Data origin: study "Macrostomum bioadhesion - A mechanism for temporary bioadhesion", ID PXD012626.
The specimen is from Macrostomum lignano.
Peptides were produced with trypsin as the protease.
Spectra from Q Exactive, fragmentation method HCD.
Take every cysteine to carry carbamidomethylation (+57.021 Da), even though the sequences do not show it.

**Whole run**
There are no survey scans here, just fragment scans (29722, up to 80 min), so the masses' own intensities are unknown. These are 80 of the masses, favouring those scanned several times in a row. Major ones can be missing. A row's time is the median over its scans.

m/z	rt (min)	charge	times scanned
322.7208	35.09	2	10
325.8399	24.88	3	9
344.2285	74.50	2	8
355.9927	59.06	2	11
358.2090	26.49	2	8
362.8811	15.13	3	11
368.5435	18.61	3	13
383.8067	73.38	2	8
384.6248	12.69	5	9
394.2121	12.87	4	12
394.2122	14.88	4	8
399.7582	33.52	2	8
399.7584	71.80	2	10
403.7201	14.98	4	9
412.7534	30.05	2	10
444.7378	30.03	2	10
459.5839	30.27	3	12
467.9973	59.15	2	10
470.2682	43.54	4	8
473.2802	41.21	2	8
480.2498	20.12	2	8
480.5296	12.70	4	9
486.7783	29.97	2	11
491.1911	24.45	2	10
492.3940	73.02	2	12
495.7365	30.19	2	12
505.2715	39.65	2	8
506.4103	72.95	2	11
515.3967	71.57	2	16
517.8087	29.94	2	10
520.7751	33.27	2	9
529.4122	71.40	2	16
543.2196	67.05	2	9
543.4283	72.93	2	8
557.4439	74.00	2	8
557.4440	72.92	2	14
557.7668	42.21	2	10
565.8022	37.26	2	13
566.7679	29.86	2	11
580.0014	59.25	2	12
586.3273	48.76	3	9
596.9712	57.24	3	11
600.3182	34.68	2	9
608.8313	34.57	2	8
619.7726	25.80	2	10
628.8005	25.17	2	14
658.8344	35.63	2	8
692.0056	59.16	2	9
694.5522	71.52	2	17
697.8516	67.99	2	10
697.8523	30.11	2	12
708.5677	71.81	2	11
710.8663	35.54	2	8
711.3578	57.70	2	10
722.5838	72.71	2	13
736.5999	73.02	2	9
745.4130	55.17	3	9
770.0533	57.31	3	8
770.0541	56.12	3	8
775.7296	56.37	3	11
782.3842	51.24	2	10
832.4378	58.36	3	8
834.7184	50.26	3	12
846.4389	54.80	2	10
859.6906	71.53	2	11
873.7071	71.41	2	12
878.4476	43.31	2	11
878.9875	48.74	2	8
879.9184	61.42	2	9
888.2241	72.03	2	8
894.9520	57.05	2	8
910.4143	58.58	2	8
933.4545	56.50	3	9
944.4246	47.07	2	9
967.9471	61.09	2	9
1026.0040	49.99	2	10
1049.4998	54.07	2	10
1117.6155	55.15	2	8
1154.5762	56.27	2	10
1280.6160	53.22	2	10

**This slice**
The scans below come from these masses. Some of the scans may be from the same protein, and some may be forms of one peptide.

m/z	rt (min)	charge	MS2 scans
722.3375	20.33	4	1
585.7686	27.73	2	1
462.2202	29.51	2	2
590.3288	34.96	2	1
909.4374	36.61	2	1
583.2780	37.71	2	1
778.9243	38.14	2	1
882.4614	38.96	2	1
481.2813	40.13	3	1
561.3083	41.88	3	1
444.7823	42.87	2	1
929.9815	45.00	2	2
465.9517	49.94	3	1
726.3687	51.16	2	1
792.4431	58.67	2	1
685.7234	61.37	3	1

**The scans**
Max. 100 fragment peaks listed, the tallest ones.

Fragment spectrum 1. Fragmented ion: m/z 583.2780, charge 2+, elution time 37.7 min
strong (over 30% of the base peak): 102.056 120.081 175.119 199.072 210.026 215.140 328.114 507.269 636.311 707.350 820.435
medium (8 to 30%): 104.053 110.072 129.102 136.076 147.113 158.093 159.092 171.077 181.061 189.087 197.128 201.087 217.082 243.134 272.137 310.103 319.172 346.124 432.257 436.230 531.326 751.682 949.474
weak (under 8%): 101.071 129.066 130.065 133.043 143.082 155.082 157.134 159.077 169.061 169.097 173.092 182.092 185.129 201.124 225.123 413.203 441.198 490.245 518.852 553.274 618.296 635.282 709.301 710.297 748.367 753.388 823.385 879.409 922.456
Peptide candidates:
  ESELAEAFNR - 99%
From: Pyruvate carboxylase (BOX15_Mlig020473g1, A0A267EZ96)
Peak assignments: y1 (175.119), y3 (436.230), y4 (507.269), y5 (636.311), y6 (707.350), y7 (820.435), y8 (949.474), b2 (217.082), b3 (346.124), y1-NH3 (158.093), y2-NH3 (272.137), y4-NH3 (490.245), y5-H2O (618.296), b2-H2O (199.072), b3-H2O (328.114), b4-H2O (441.198), a1 (102.056), a2 (189.087), int. LA-CO (157.134), int. AE-CO (173.092), int. LA (185.129), int. AE (201.087), int. EL-CO (215.140), int. EL-H2O (225.123), int. EL (243.134), immonium F (120.081)

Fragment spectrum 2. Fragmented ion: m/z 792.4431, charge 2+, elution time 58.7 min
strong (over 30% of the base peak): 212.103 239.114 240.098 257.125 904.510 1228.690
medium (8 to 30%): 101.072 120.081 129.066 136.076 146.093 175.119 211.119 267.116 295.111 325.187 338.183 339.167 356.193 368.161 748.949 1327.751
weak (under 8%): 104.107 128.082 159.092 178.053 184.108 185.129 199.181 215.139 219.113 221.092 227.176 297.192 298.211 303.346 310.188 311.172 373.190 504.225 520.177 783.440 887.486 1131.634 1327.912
Peptide candidates:
  QQVPNIPFQMLLR - 90%
From: Pyruvate carboxylase (BOX15_Mlig020473g1, A0A267EZ96)
Peak assignments: y1 (175.119), y7 (904.510), y9 (1131.634), y10 (1228.690), y11 (1327.751), b2 (257.125), b3 (356.193), y7-NH3 (887.486), b2-H2O (239.114), b2-NH3 (240.098), b3-H2O (338.183), b3-NH3 (339.167), a1 (101.072), precursor-H2O++ (783.440), int. PN-CO (184.108), int. LL-CO (199.181), int. PN (212.103), int. LL (227.176), int. VPN (311.172), int. QVP (325.187), int. PFQ (373.190), int. PFQM (504.225), immonium F (120.081)

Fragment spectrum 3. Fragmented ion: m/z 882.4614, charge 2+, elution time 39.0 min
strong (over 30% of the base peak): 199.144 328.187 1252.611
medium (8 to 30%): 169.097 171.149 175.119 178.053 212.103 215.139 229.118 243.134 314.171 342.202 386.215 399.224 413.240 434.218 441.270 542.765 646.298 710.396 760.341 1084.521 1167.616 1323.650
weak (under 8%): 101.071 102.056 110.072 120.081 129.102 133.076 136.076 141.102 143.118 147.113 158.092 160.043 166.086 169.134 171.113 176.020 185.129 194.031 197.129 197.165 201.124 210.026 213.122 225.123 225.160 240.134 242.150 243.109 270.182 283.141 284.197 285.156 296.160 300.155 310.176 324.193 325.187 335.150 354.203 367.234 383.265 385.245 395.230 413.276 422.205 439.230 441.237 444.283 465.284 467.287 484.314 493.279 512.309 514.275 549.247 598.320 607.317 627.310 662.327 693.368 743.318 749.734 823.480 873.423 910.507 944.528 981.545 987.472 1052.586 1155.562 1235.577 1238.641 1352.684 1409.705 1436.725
Peptide candidates:
  VVEIAPAPNINPDVCR - 99%
From: Pyruvate carboxylase (BOX15_Mlig020473g1, A0A267EZ96)
Peak assignments: y1 (175.119), y2 (335.150), y3 (434.218), y4 (549.247), y5 (646.298), y6 (760.341), y7 (873.423), y8 (987.472), y9 (1084.521), y9++ (542.765), y10 (1155.562), y11 (1252.611), y12 (1323.650), y12++ (662.327), y13 (1436.725), b2 (199.144), b3 (328.187), b4 (441.270), b5 (512.309), y1-NH3 (158.092), y6-NH3 (743.318), y11-NH3 (1235.577), b3-H2O (310.176), a2 (171.149), a4 (413.276), a5 (484.314), int. AP-CO (141.102), int. AP (169.097), int. IA (185.129), int. VE-CO (201.124), int. PN (212.103), int. EI-CO (215.139), int. EI-H2O (225.123), int. VE (229.118), int. APA (240.134), int. EI (243.134), int. APN (283.141), int. EIA-H2O (296.160), int. EIA (314.171), int. VEI-H2O (324.193), int. PNI (325.187), int. VEI (342.202), int. VEIA (413.240), int. PNIN (439.230), int. PAPNI (493.279), int. PAPNIN (607.317), immonium E (102.056)

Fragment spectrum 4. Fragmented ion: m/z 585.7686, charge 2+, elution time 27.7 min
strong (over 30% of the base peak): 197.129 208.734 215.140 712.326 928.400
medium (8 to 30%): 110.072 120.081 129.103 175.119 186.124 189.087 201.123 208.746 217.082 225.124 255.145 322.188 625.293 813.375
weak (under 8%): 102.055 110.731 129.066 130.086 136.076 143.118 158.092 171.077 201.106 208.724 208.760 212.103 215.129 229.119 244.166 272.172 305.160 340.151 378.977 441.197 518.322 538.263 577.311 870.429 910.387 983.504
Peptide candidates:
  EIDTSSSEFR - 99%
From: SH3_10 domain-containing protein (A0A1I8HNL6)
Peak assignments: y1 (175.119), y2 (322.188), y4 (538.263), y5 (625.293), y6 (712.326), y7 (813.375), y8 (928.400), y1-NH3 (158.092), y2-NH3 (305.160), y8-H2O (910.387), b2-H2O (225.124), b3-H2O (340.151), b4-H2O (441.197), a1 (102.055), a2 (215.140), int. TS-H2O (171.077), int. TS (189.087), int. ID-CO (201.123), int. DT (217.082), int. ID (229.119), immonium F (120.081)

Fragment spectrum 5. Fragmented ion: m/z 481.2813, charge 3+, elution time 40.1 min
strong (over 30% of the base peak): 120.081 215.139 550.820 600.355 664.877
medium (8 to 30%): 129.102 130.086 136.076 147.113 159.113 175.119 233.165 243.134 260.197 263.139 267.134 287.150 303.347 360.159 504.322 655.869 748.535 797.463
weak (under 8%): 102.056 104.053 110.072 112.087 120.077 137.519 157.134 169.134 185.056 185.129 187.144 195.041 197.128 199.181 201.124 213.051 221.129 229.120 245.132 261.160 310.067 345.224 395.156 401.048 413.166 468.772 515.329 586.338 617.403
Peptide candidates:
  LEVFRPGQGIGIR - 95%
From: Pyruvate carboxylase (BOX15_Mlig020473g1, A0A267EZ96)
Peak assignments: y1 (175.119), y3 (345.224), y5 (515.329), y8 (797.463), y10++ (550.820), y11++ (600.355), y12++ (664.877), b2 (243.134), y9-NH3++ (468.772), y12-H2O++ (655.869), a2 (215.139), int. EV-CO (201.124), int. EV (229.120), immonium E (102.056), immonium R-NH3 (112.087), immonium F (120.081)

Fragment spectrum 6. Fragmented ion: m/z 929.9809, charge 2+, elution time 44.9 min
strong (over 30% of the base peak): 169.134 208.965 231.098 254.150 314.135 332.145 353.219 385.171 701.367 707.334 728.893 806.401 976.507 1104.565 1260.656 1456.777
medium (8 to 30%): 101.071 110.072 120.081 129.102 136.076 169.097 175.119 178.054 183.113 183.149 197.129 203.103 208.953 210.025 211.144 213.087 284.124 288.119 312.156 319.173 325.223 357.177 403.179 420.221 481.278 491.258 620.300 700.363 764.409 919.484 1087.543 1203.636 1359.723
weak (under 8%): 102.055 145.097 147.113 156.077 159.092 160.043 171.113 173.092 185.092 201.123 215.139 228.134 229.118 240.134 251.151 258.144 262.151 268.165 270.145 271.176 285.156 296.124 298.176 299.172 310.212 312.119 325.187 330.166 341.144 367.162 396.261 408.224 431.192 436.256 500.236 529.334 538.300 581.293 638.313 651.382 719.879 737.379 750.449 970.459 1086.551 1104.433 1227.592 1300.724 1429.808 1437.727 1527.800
Peptide candidates:
  TETAPVGVQGIVSEATGSR - 99%
From: SH3_10 domain-containing protein (A0A1I8HNL6)
Peak assignments: y1 (175.119), y2 (262.151), y3 (319.173), y4 (420.221), y5 (491.258), y6 (620.300), y7 (707.334), y8 (806.401), y9 (919.484), y10 (976.507), y11 (1104.565), y12 (1203.636), y13 (1260.656), y14 (1359.723), y15 (1456.777), y15++ (728.893), y16++ (764.409), b2 (231.098), b3 (332.145), b4 (403.179), b5 (500.236), y11-H2O (1086.551), y11-NH3 (1087.543), b2-H2O (213.087), b3-H2O (314.135), b4-H2O (385.171), b6-H2O (581.293), b7-H2O (638.313), b8-H2O (737.379), a2 (203.103), int. TA-CO (145.097), int. AP (169.097), int. PV-CO (169.134), int. GI (171.113), int. TA (173.092), int. PV (197.129), int. VQ (228.134), int. PVG (254.150), int. APV (268.165), int. TAP (270.145), int. GVQ (285.156), int. SEA (288.119), int. QGI (299.172), int. APVG (325.187), int. PVGV (353.219), int. PVGVQ (481.278), int. PVGVQG (538.300), immonium Q (101.071), immonium E (102.055)

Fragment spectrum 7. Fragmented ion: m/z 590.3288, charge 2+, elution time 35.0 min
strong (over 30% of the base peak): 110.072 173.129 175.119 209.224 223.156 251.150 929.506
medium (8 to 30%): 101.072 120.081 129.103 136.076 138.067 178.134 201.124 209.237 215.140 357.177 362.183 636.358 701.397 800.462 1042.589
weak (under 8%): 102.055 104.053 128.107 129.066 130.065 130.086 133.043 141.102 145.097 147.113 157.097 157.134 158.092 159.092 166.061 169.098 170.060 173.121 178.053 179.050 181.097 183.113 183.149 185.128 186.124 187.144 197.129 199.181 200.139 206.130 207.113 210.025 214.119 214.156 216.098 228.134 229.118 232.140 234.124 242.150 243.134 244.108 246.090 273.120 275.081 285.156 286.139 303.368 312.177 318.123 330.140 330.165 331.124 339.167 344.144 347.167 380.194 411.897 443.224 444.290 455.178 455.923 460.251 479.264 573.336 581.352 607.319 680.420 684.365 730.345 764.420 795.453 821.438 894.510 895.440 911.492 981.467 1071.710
Peptide candidates:
  HIEVQILGDR - 99%
From: Pyruvate carboxylase (BOX15_Mlig020473g1, A0A267EZ96)
Peak assignments: y1 (175.119), y3 (347.167), y4 (460.251), y5 (573.336), y6 (701.397), y7 (800.462), y8 (929.506), y9 (1042.589), b2 (251.150), b3 (380.194), b4 (479.264), b5 (607.319), y1-NH3 (158.092), y2-NH3 (273.120), y3-NH3 (330.140), y4-NH3 (443.224), y6-NH3 (684.365), y8-H2O (911.492), b3-H2O (362.183), a2 (223.156), int. VQ-CO (200.139), int. EV-CO (201.124), int. QI-CO (214.156), int. IE-CO (215.140), int. VQ (228.134), int. EV (229.118), int. QI (242.150), int. IE (243.134), int. LGD (286.139), int. EVQ-H2O (339.167), int. EVQ (357.177), immonium Q (101.072), immonium E (102.055), immonium H (110.072)

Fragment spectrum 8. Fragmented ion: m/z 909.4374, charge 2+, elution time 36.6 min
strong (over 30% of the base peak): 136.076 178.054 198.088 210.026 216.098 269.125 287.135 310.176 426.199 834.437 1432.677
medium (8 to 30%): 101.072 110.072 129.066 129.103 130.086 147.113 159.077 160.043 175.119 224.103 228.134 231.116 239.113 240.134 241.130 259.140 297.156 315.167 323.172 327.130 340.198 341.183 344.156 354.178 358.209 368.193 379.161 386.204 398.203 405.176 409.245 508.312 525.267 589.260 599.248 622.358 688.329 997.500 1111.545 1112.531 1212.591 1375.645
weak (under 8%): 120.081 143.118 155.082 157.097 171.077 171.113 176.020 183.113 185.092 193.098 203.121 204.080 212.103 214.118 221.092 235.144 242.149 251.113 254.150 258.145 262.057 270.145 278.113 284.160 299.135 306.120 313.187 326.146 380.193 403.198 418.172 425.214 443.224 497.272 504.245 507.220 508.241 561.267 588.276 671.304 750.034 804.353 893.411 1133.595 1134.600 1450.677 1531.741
Peptide candidates:
  GASAVGYTNYPDNVVYK - 99%
From: Pyruvate carboxylase (BOX15_Mlig020473g1, A0A267EZ96)
Peak assignments: y1 (147.113), y2 (310.176), y3 (409.245), y4 (508.312), y5 (622.358), y7 (834.437), y8 (997.500), y9 (1111.545), y10 (1212.591), y11 (1375.645), y11++ (688.329), y12 (1432.677), y13 (1531.741), b2 (129.066), b3 (216.098), b4 (287.135), b5 (386.204), b6 (443.224), y1-H2O (129.103), y1-NH3 (130.086), b3-H2O (198.088), b4-H2O (269.125), b5-H2O (368.193), b6-H2O (425.214), b7-H2O (588.276), b9-NH3 (804.353), a2 (101.072), a4 (259.140), a5 (358.209), int. AV-CO (143.118), int. VG (157.097), int. AS (159.077), int. AV (171.113), int. GY-CO (193.098), int. NV (214.118), int. GY (221.092), int. AVG (228.134), int. SAV-H2O (240.134), int. SAV (258.145), int. NY (278.113), int. NVV (313.187), int. SAVG (315.167), int. PDN (327.130), int. YTN (379.161), int. PDNV (426.199), int. PDNVV (525.267), immonium Y (136.076)

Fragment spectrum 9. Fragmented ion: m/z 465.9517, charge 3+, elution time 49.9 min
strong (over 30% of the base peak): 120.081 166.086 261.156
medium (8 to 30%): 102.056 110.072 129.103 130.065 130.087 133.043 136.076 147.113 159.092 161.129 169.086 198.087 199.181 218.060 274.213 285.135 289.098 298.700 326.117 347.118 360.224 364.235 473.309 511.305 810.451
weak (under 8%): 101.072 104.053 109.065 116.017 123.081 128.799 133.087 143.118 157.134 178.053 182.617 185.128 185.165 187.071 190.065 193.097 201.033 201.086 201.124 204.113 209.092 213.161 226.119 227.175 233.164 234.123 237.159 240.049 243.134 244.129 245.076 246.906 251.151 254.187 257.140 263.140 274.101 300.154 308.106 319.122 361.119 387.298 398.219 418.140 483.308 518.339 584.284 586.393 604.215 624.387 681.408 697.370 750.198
Peptide candidates:
  LIHFIGEILVNK - 99%
From: Pyruvate carboxylase (BOX15_Mlig020473g1, A0A267EZ96)
Peak assignments: y1 (147.113), y2 (261.156), y3 (360.224), y4 (473.309), y4++ (237.159), y5 (586.393), b2 (227.175), b3 (364.235), b4 (511.305), b5 (624.387), b6 (681.408), b7 (810.451), y1-H2O (129.103), y1-NH3 (130.087), y2-NH3 (244.129), a2 (199.181), a4 (483.308), int. LV-CO (185.165), int. GE (187.071), int. LV (213.161), int. EI (243.134), int. IH (251.151), int. HF-CO (257.140), int. HF (285.135), int. IGE (300.154), int. IHF (398.219), immonium E (102.056), immonium H (110.072), immonium F (120.081)

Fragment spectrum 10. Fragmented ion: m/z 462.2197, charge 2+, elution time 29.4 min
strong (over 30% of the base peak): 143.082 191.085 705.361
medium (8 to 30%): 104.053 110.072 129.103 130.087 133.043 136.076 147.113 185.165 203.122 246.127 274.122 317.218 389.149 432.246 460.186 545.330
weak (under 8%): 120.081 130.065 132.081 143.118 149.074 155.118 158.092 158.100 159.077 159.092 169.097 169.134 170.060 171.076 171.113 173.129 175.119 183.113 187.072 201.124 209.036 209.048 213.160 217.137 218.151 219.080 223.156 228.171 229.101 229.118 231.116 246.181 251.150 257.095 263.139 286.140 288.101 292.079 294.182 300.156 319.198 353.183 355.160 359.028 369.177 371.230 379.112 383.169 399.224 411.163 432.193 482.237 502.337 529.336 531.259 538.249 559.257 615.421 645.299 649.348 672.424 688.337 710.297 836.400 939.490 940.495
Peptide candidates:
  SMCLDAVK - 99%
From: Pyruvate carboxylase (BOX15_Mlig020473g1, A0A267EZ96)
Peak assignments: y1 (147.113), y2 (246.181), y3 (317.218), y4 (432.246), y5 (545.330), y6 (705.361), y6++ (353.183), y7 (836.400), b2 (219.080), b3 (379.112), y1-H2O (129.103), y1-NH3 (130.087), y2-H2O (228.171), y6-NH3 (688.337), a2 (191.085), int. DAV (286.140), int. LDA (300.156), int. CLD (389.149), int. LDAV (399.224), int. CLDA (460.186), immonium M (104.053), immonium C(cam) (133.043)

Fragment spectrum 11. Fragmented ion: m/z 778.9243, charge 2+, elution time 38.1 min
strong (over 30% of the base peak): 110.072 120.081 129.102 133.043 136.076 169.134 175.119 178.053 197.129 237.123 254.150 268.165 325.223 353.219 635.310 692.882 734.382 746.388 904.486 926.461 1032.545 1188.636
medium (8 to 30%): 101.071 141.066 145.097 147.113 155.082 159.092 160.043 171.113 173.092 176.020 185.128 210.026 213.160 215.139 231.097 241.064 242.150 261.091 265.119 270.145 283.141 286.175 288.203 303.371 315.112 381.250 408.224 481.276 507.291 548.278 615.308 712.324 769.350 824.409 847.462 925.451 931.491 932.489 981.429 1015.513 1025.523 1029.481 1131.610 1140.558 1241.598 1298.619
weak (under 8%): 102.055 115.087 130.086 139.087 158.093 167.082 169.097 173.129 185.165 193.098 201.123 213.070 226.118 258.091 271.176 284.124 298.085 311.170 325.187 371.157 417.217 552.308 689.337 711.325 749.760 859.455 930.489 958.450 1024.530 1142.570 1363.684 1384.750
Peptide candidates:
  TAPVGVQGIVSGATGSR - 99%
From: SH3_10 domain-containing protein (A0A1I8HNL6)
Peak assignments: y1 (175.119), y6 (548.278), y7 (635.310), y8 (734.382), y9 (847.462), y10 (904.486), y11 (1032.545), y12 (1131.610), y13 (1188.636), y15 (1384.750), y15++ (692.882), b2 (173.092), b3 (270.145), y1-NH3 (158.093), y11-NH3 (1015.513), b2-H2O (155.082), b5-H2O (408.224), b6-H2O (507.291), a2 (145.097), a3 (242.150), int. PVG (254.150), int. APV (268.165), int. APVG (325.187), int. PVGV (353.219), int. PVGVQ (481.276), immonium Q (101.071)

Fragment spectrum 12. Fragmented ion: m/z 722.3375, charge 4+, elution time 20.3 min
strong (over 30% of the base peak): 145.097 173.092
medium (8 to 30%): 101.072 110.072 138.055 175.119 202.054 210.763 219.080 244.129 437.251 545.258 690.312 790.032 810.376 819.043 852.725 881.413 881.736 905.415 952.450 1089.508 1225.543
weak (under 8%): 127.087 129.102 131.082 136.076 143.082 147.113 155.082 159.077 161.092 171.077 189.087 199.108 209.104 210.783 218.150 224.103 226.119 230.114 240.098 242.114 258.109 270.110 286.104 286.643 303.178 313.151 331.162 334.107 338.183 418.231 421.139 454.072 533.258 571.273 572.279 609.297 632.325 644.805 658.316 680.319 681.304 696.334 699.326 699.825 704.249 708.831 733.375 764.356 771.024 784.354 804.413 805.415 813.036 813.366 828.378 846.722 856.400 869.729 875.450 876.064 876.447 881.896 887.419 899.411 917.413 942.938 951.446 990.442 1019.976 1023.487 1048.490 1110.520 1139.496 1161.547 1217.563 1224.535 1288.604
Peptide candidates:
  TAASTSGSQGHQTQQQAQHAANSGDVYR - 99%
From: Pyruvate carboxylase (BOX15_Mlig020473g1, A0A267EZ96)
Peak assignments: y1 (175.119), y2 (338.183), y3 (437.251), y5 (609.297), y6 (696.334), y7 (810.376), y8 (881.413), y9 (952.450), y10 (1089.508), y10++ (545.258), y11 (1217.563), y12 (1288.604), y12++ (644.805), y13++ (708.831), y16++ (887.419), y17++ (951.446), y18++ (1019.976), y18+++ (680.319), y19++ (1048.490), y19+++ (699.326), y21+++ (771.024), y22+++ (790.032), y23+++ (819.043), y24+++ (852.725), y25+++ (881.736), y26+++ (905.415), b2 (173.092), b3 (244.129), b4 (331.162), b18++ (899.411), b25++ (1225.543), y13-H2O++ (699.825), y14-NH3++ (764.356), y15-NH3++ (828.378), y17-NH3++ (942.938), b2-H2O (155.082), b3-H2O (226.119), b4-H2O (313.151), a2 (145.097), int. AS-CO (131.082), int. AA (143.082), int. AS (159.077), int. ST-CO (161.092), int. ST-H2O (171.077), int. ST (189.087), int. HA (209.104), int. QT (230.114), immonium Q (101.072), immonium H (110.072), immonium Y (136.076)

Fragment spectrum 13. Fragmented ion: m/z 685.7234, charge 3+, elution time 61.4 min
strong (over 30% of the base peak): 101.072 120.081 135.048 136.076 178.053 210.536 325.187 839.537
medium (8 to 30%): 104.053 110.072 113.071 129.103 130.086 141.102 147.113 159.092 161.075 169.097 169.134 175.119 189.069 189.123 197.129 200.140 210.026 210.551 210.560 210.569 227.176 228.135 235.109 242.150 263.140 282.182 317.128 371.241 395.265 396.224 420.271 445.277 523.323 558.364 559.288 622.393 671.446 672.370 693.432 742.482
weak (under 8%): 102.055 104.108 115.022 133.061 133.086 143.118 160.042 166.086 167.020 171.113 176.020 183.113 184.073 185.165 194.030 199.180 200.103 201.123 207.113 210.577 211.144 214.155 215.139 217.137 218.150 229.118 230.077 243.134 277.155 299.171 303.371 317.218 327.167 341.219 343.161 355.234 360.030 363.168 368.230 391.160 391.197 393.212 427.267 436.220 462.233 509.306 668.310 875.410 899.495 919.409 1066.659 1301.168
Peptide candidates:
  GMQPVQAYLNIPAIIQVAK isolated at M+1 - 99%
From: Pyruvate carboxylase (BOX15_Mlig020473g1, A0A267EZ96)
Peak assignments: y1 (147.113), y2 (218.150), y3 (317.218), y4 (445.277), y5 (558.364), y6 (671.446), y7 (742.482), y8 (839.537), y8++ (420.271), y10 (1066.659), b2 (189.069), b3 (317.128), b8 (875.410), y1-H2O (129.103), y1-NH3 (130.086), y2-H2O (200.140), y2-NH3 (201.123), y4-H2O (427.267), a2 (161.075), int. IPA (282.182), int. VQA (299.171), int. QPV (325.187), int. LNI (341.219), int. IIQ (355.234), int. QAY (363.168), int. YLN (391.197), int. IPAI (395.265), int. PVQA (396.224), int. VQAY (462.233), int. PAIIQ (523.323), int. PVQAY (559.288), int. PAIIQV (622.393), int. PVQAYL (672.370), immonium Q (101.072), immonium M (104.053), immonium Y (136.076)

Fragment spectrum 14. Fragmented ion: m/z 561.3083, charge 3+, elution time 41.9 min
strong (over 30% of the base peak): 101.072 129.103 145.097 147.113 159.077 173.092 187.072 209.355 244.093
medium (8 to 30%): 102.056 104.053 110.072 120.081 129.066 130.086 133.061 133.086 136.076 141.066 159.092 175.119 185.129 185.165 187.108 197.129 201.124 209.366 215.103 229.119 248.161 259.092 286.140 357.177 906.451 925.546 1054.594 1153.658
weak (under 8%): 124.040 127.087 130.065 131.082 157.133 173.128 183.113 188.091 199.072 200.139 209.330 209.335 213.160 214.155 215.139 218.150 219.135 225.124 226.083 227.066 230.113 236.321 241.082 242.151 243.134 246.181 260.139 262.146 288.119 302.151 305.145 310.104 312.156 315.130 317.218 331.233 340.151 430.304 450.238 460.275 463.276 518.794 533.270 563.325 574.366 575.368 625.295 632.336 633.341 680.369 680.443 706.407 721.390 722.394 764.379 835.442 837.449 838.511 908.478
Peptide candidates:
  TADQLVESGTHILAVK - 99%
From: Pyruvate carboxylase (BOX15_Mlig020473g1, A0A267EZ96)
Peak assignments: y1 (147.113), y2 (246.181), y3 (317.218), y4 (430.304), y6 (680.443), y8 (838.511), y9 (925.546), y9++ (463.276), y10 (1054.594), y11 (1153.658), b2 (173.092), b3 (288.119), y1-H2O (129.103), y1-NH3 (130.086), y10-H2O++ (518.794), a2 (145.097), int. ADQ (315.130), int. DQL (357.177), immonium Q (101.072), immonium E (102.056), immonium H (110.072)

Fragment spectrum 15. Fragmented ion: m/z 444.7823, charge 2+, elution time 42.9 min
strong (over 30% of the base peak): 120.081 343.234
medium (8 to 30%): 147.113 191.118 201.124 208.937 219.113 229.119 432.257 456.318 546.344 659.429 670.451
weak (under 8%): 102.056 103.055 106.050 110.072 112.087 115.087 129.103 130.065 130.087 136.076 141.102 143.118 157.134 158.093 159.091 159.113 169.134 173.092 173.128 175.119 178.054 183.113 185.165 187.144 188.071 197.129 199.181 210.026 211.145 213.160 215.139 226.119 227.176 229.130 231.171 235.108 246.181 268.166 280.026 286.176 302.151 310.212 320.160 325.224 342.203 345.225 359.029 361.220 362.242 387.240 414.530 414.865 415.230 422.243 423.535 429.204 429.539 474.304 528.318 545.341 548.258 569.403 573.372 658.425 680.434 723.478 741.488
Peptide candidates:
  FATLLPVK - 99%
From: SH3_10 domain-containing protein (A0A1I8HNL6)
Peak assignments: y1 (147.113), y2 (246.181), y3 (343.234), y4 (456.318), y5 (569.403), y6 (670.451), y7 (741.488), b2 (219.113), b3 (320.160), y1-H2O (129.103), y1-NH3 (130.087), y3-H2O (325.224), y7-H2O (723.478), y7-H2O++ (362.242), b3-H2O (302.151), b4-H2O (415.230), b5-H2O (528.318), a2 (191.118), int. PV-CO (169.134), int. AT (173.092), int. TL-CO (187.144), int. PV (197.129), int. LL-CO (199.181), int. LP (211.145), int. TL (215.139), int. LL (227.176), int. ATL-H2O (268.166), int. ATL (286.176), int. LPV (310.212), immonium F (120.081)
Apparently also in the isolation window: DLLLSVAR, 2+, precursor 443.77. Ions: y1 (175.119), b2 (229.119), b3 (342.203), y3 (345.225), y4 (432.257), y5 (545.341), y6 (658.425)

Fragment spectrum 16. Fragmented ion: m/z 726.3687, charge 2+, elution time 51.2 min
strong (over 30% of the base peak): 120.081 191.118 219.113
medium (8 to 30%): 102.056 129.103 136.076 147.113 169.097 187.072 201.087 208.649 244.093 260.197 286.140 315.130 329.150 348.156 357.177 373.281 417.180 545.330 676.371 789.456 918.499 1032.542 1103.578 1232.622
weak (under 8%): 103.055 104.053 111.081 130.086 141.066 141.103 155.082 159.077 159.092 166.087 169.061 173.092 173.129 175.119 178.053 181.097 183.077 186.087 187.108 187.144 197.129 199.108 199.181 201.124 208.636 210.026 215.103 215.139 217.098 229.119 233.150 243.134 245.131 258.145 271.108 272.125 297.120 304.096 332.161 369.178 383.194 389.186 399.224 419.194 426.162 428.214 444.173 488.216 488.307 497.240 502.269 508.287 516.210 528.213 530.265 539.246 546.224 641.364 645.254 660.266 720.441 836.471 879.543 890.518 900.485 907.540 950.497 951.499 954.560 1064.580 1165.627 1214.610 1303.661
Peptide candidates:
  FAEANELMGDIIK isolated at M+1 - 99%
From: Pyruvate carboxylase (BOX15_Mlig020473g1, A0A267EZ96)
Peak assignments: y1 (147.113), y2 (260.197), y3 (373.281), y4 (488.307), y5 (545.330), y6 (676.371), y7 (789.456), y8 (918.499), y9 (1032.542), y10 (1103.578), y11 (1232.622), y12 (1303.661), b2 (219.113), b3 (348.156), b4 (419.194), y1-H2O (129.103), y1-NH3 (130.086), y8-H2O (900.485), y11-H2O (1214.610), b5-NH3 (516.210), b6-NH3 (645.254), a2 (191.118), int. AE-CO (173.092), int. AE-H2O (183.077), int. AN (186.087), int. AE (201.087), int. DI-CO (201.124), int. EL-CO (215.139), int. DI (229.119), int. EL (243.134), int. NE (244.093), int. LM (245.131), int. AEA (272.125), int. GDI (286.140), int. EAN-H2O (297.120), int. MGD (304.096), int. EAN (315.130), int. NEL (357.177), int. GDII (399.224), int. LMGD (417.180), int. ANEL (428.214), int. EANE (444.173), int. NELM (488.216), immonium E (102.056), immonium M (104.053), immonium F (120.081)

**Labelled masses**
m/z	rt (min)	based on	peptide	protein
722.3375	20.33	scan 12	TAASTSGSQGHQTQQQAQHAANSGDVYR	Pyruvate carboxylase (A0A267EZ96)
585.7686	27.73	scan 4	EIDTSSSEFR	SH3_10 domain-containing protein (A0A1I8HNL6)
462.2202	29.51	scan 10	SMCLDAVK	Pyruvate carboxylase (A0A267EZ96)
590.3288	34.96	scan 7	HIEVQILGDR	Pyruvate carboxylase (A0A267EZ96)
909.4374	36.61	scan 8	GASAVGYTNYPDNVVYK	Pyruvate carboxylase (A0A267EZ96)
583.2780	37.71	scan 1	ESELAEAFNR	Pyruvate carboxylase (A0A267EZ96)
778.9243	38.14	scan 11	TAPVGVQGIVSGATGSR	SH3_10 domain-containing protein (A0A1I8HNL6)
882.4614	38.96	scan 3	VVEIAPAPNINPDVCR	Pyruvate carboxylase (A0A267EZ96)
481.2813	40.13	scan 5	LEVFRPGQGIGIR	Pyruvate carboxylase (A0A267EZ96)
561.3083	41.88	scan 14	TADQLVESGTHILAVK	Pyruvate carboxylase (A0A267EZ96)
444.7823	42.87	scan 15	FATLLPVK	SH3_10 domain-containing protein (A0A1I8HNL6)
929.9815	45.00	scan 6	TETAPVGVQGIVSEATGSR	SH3_10 domain-containing protein (A0A1I8HNL6)
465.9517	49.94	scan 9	LIHFIGEILVNK	Pyruvate carboxylase (A0A267EZ96)
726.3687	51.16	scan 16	FAEANELMGDIIK isolated at M+1	Pyruvate carboxylase (A0A267EZ96)
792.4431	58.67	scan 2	QQVPNIPFQMLLR	Pyruvate carboxylase (A0A267EZ96)
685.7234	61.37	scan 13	GMQPVQAYLNIPAIIQVAK isolated at M+1	Pyruvate carboxylase (A0A267EZ96)

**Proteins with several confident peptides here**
- Scans 1, 2, 3, 5, 7, 8, 9, 10, 12, 13, 14 and 16: 12 peptides of Pyruvate carboxylase (BOX15_Mlig020473g1, A0A267EZ96). These scans cover residues 24-51, 105-123, 226-235, 260-269, 290-313, 411-423, 517-528, 651-680, 743-758 and 908-920 of its 1194 residues.
- Scans 4, 6, 11 and 15: 4 peptides of SH3_10 domain-containing protein (A0A1I8HNL6). These scans cover residues 927-936, 1000-1007, 1539-1557 and 1679-1695 of its 2314 residues.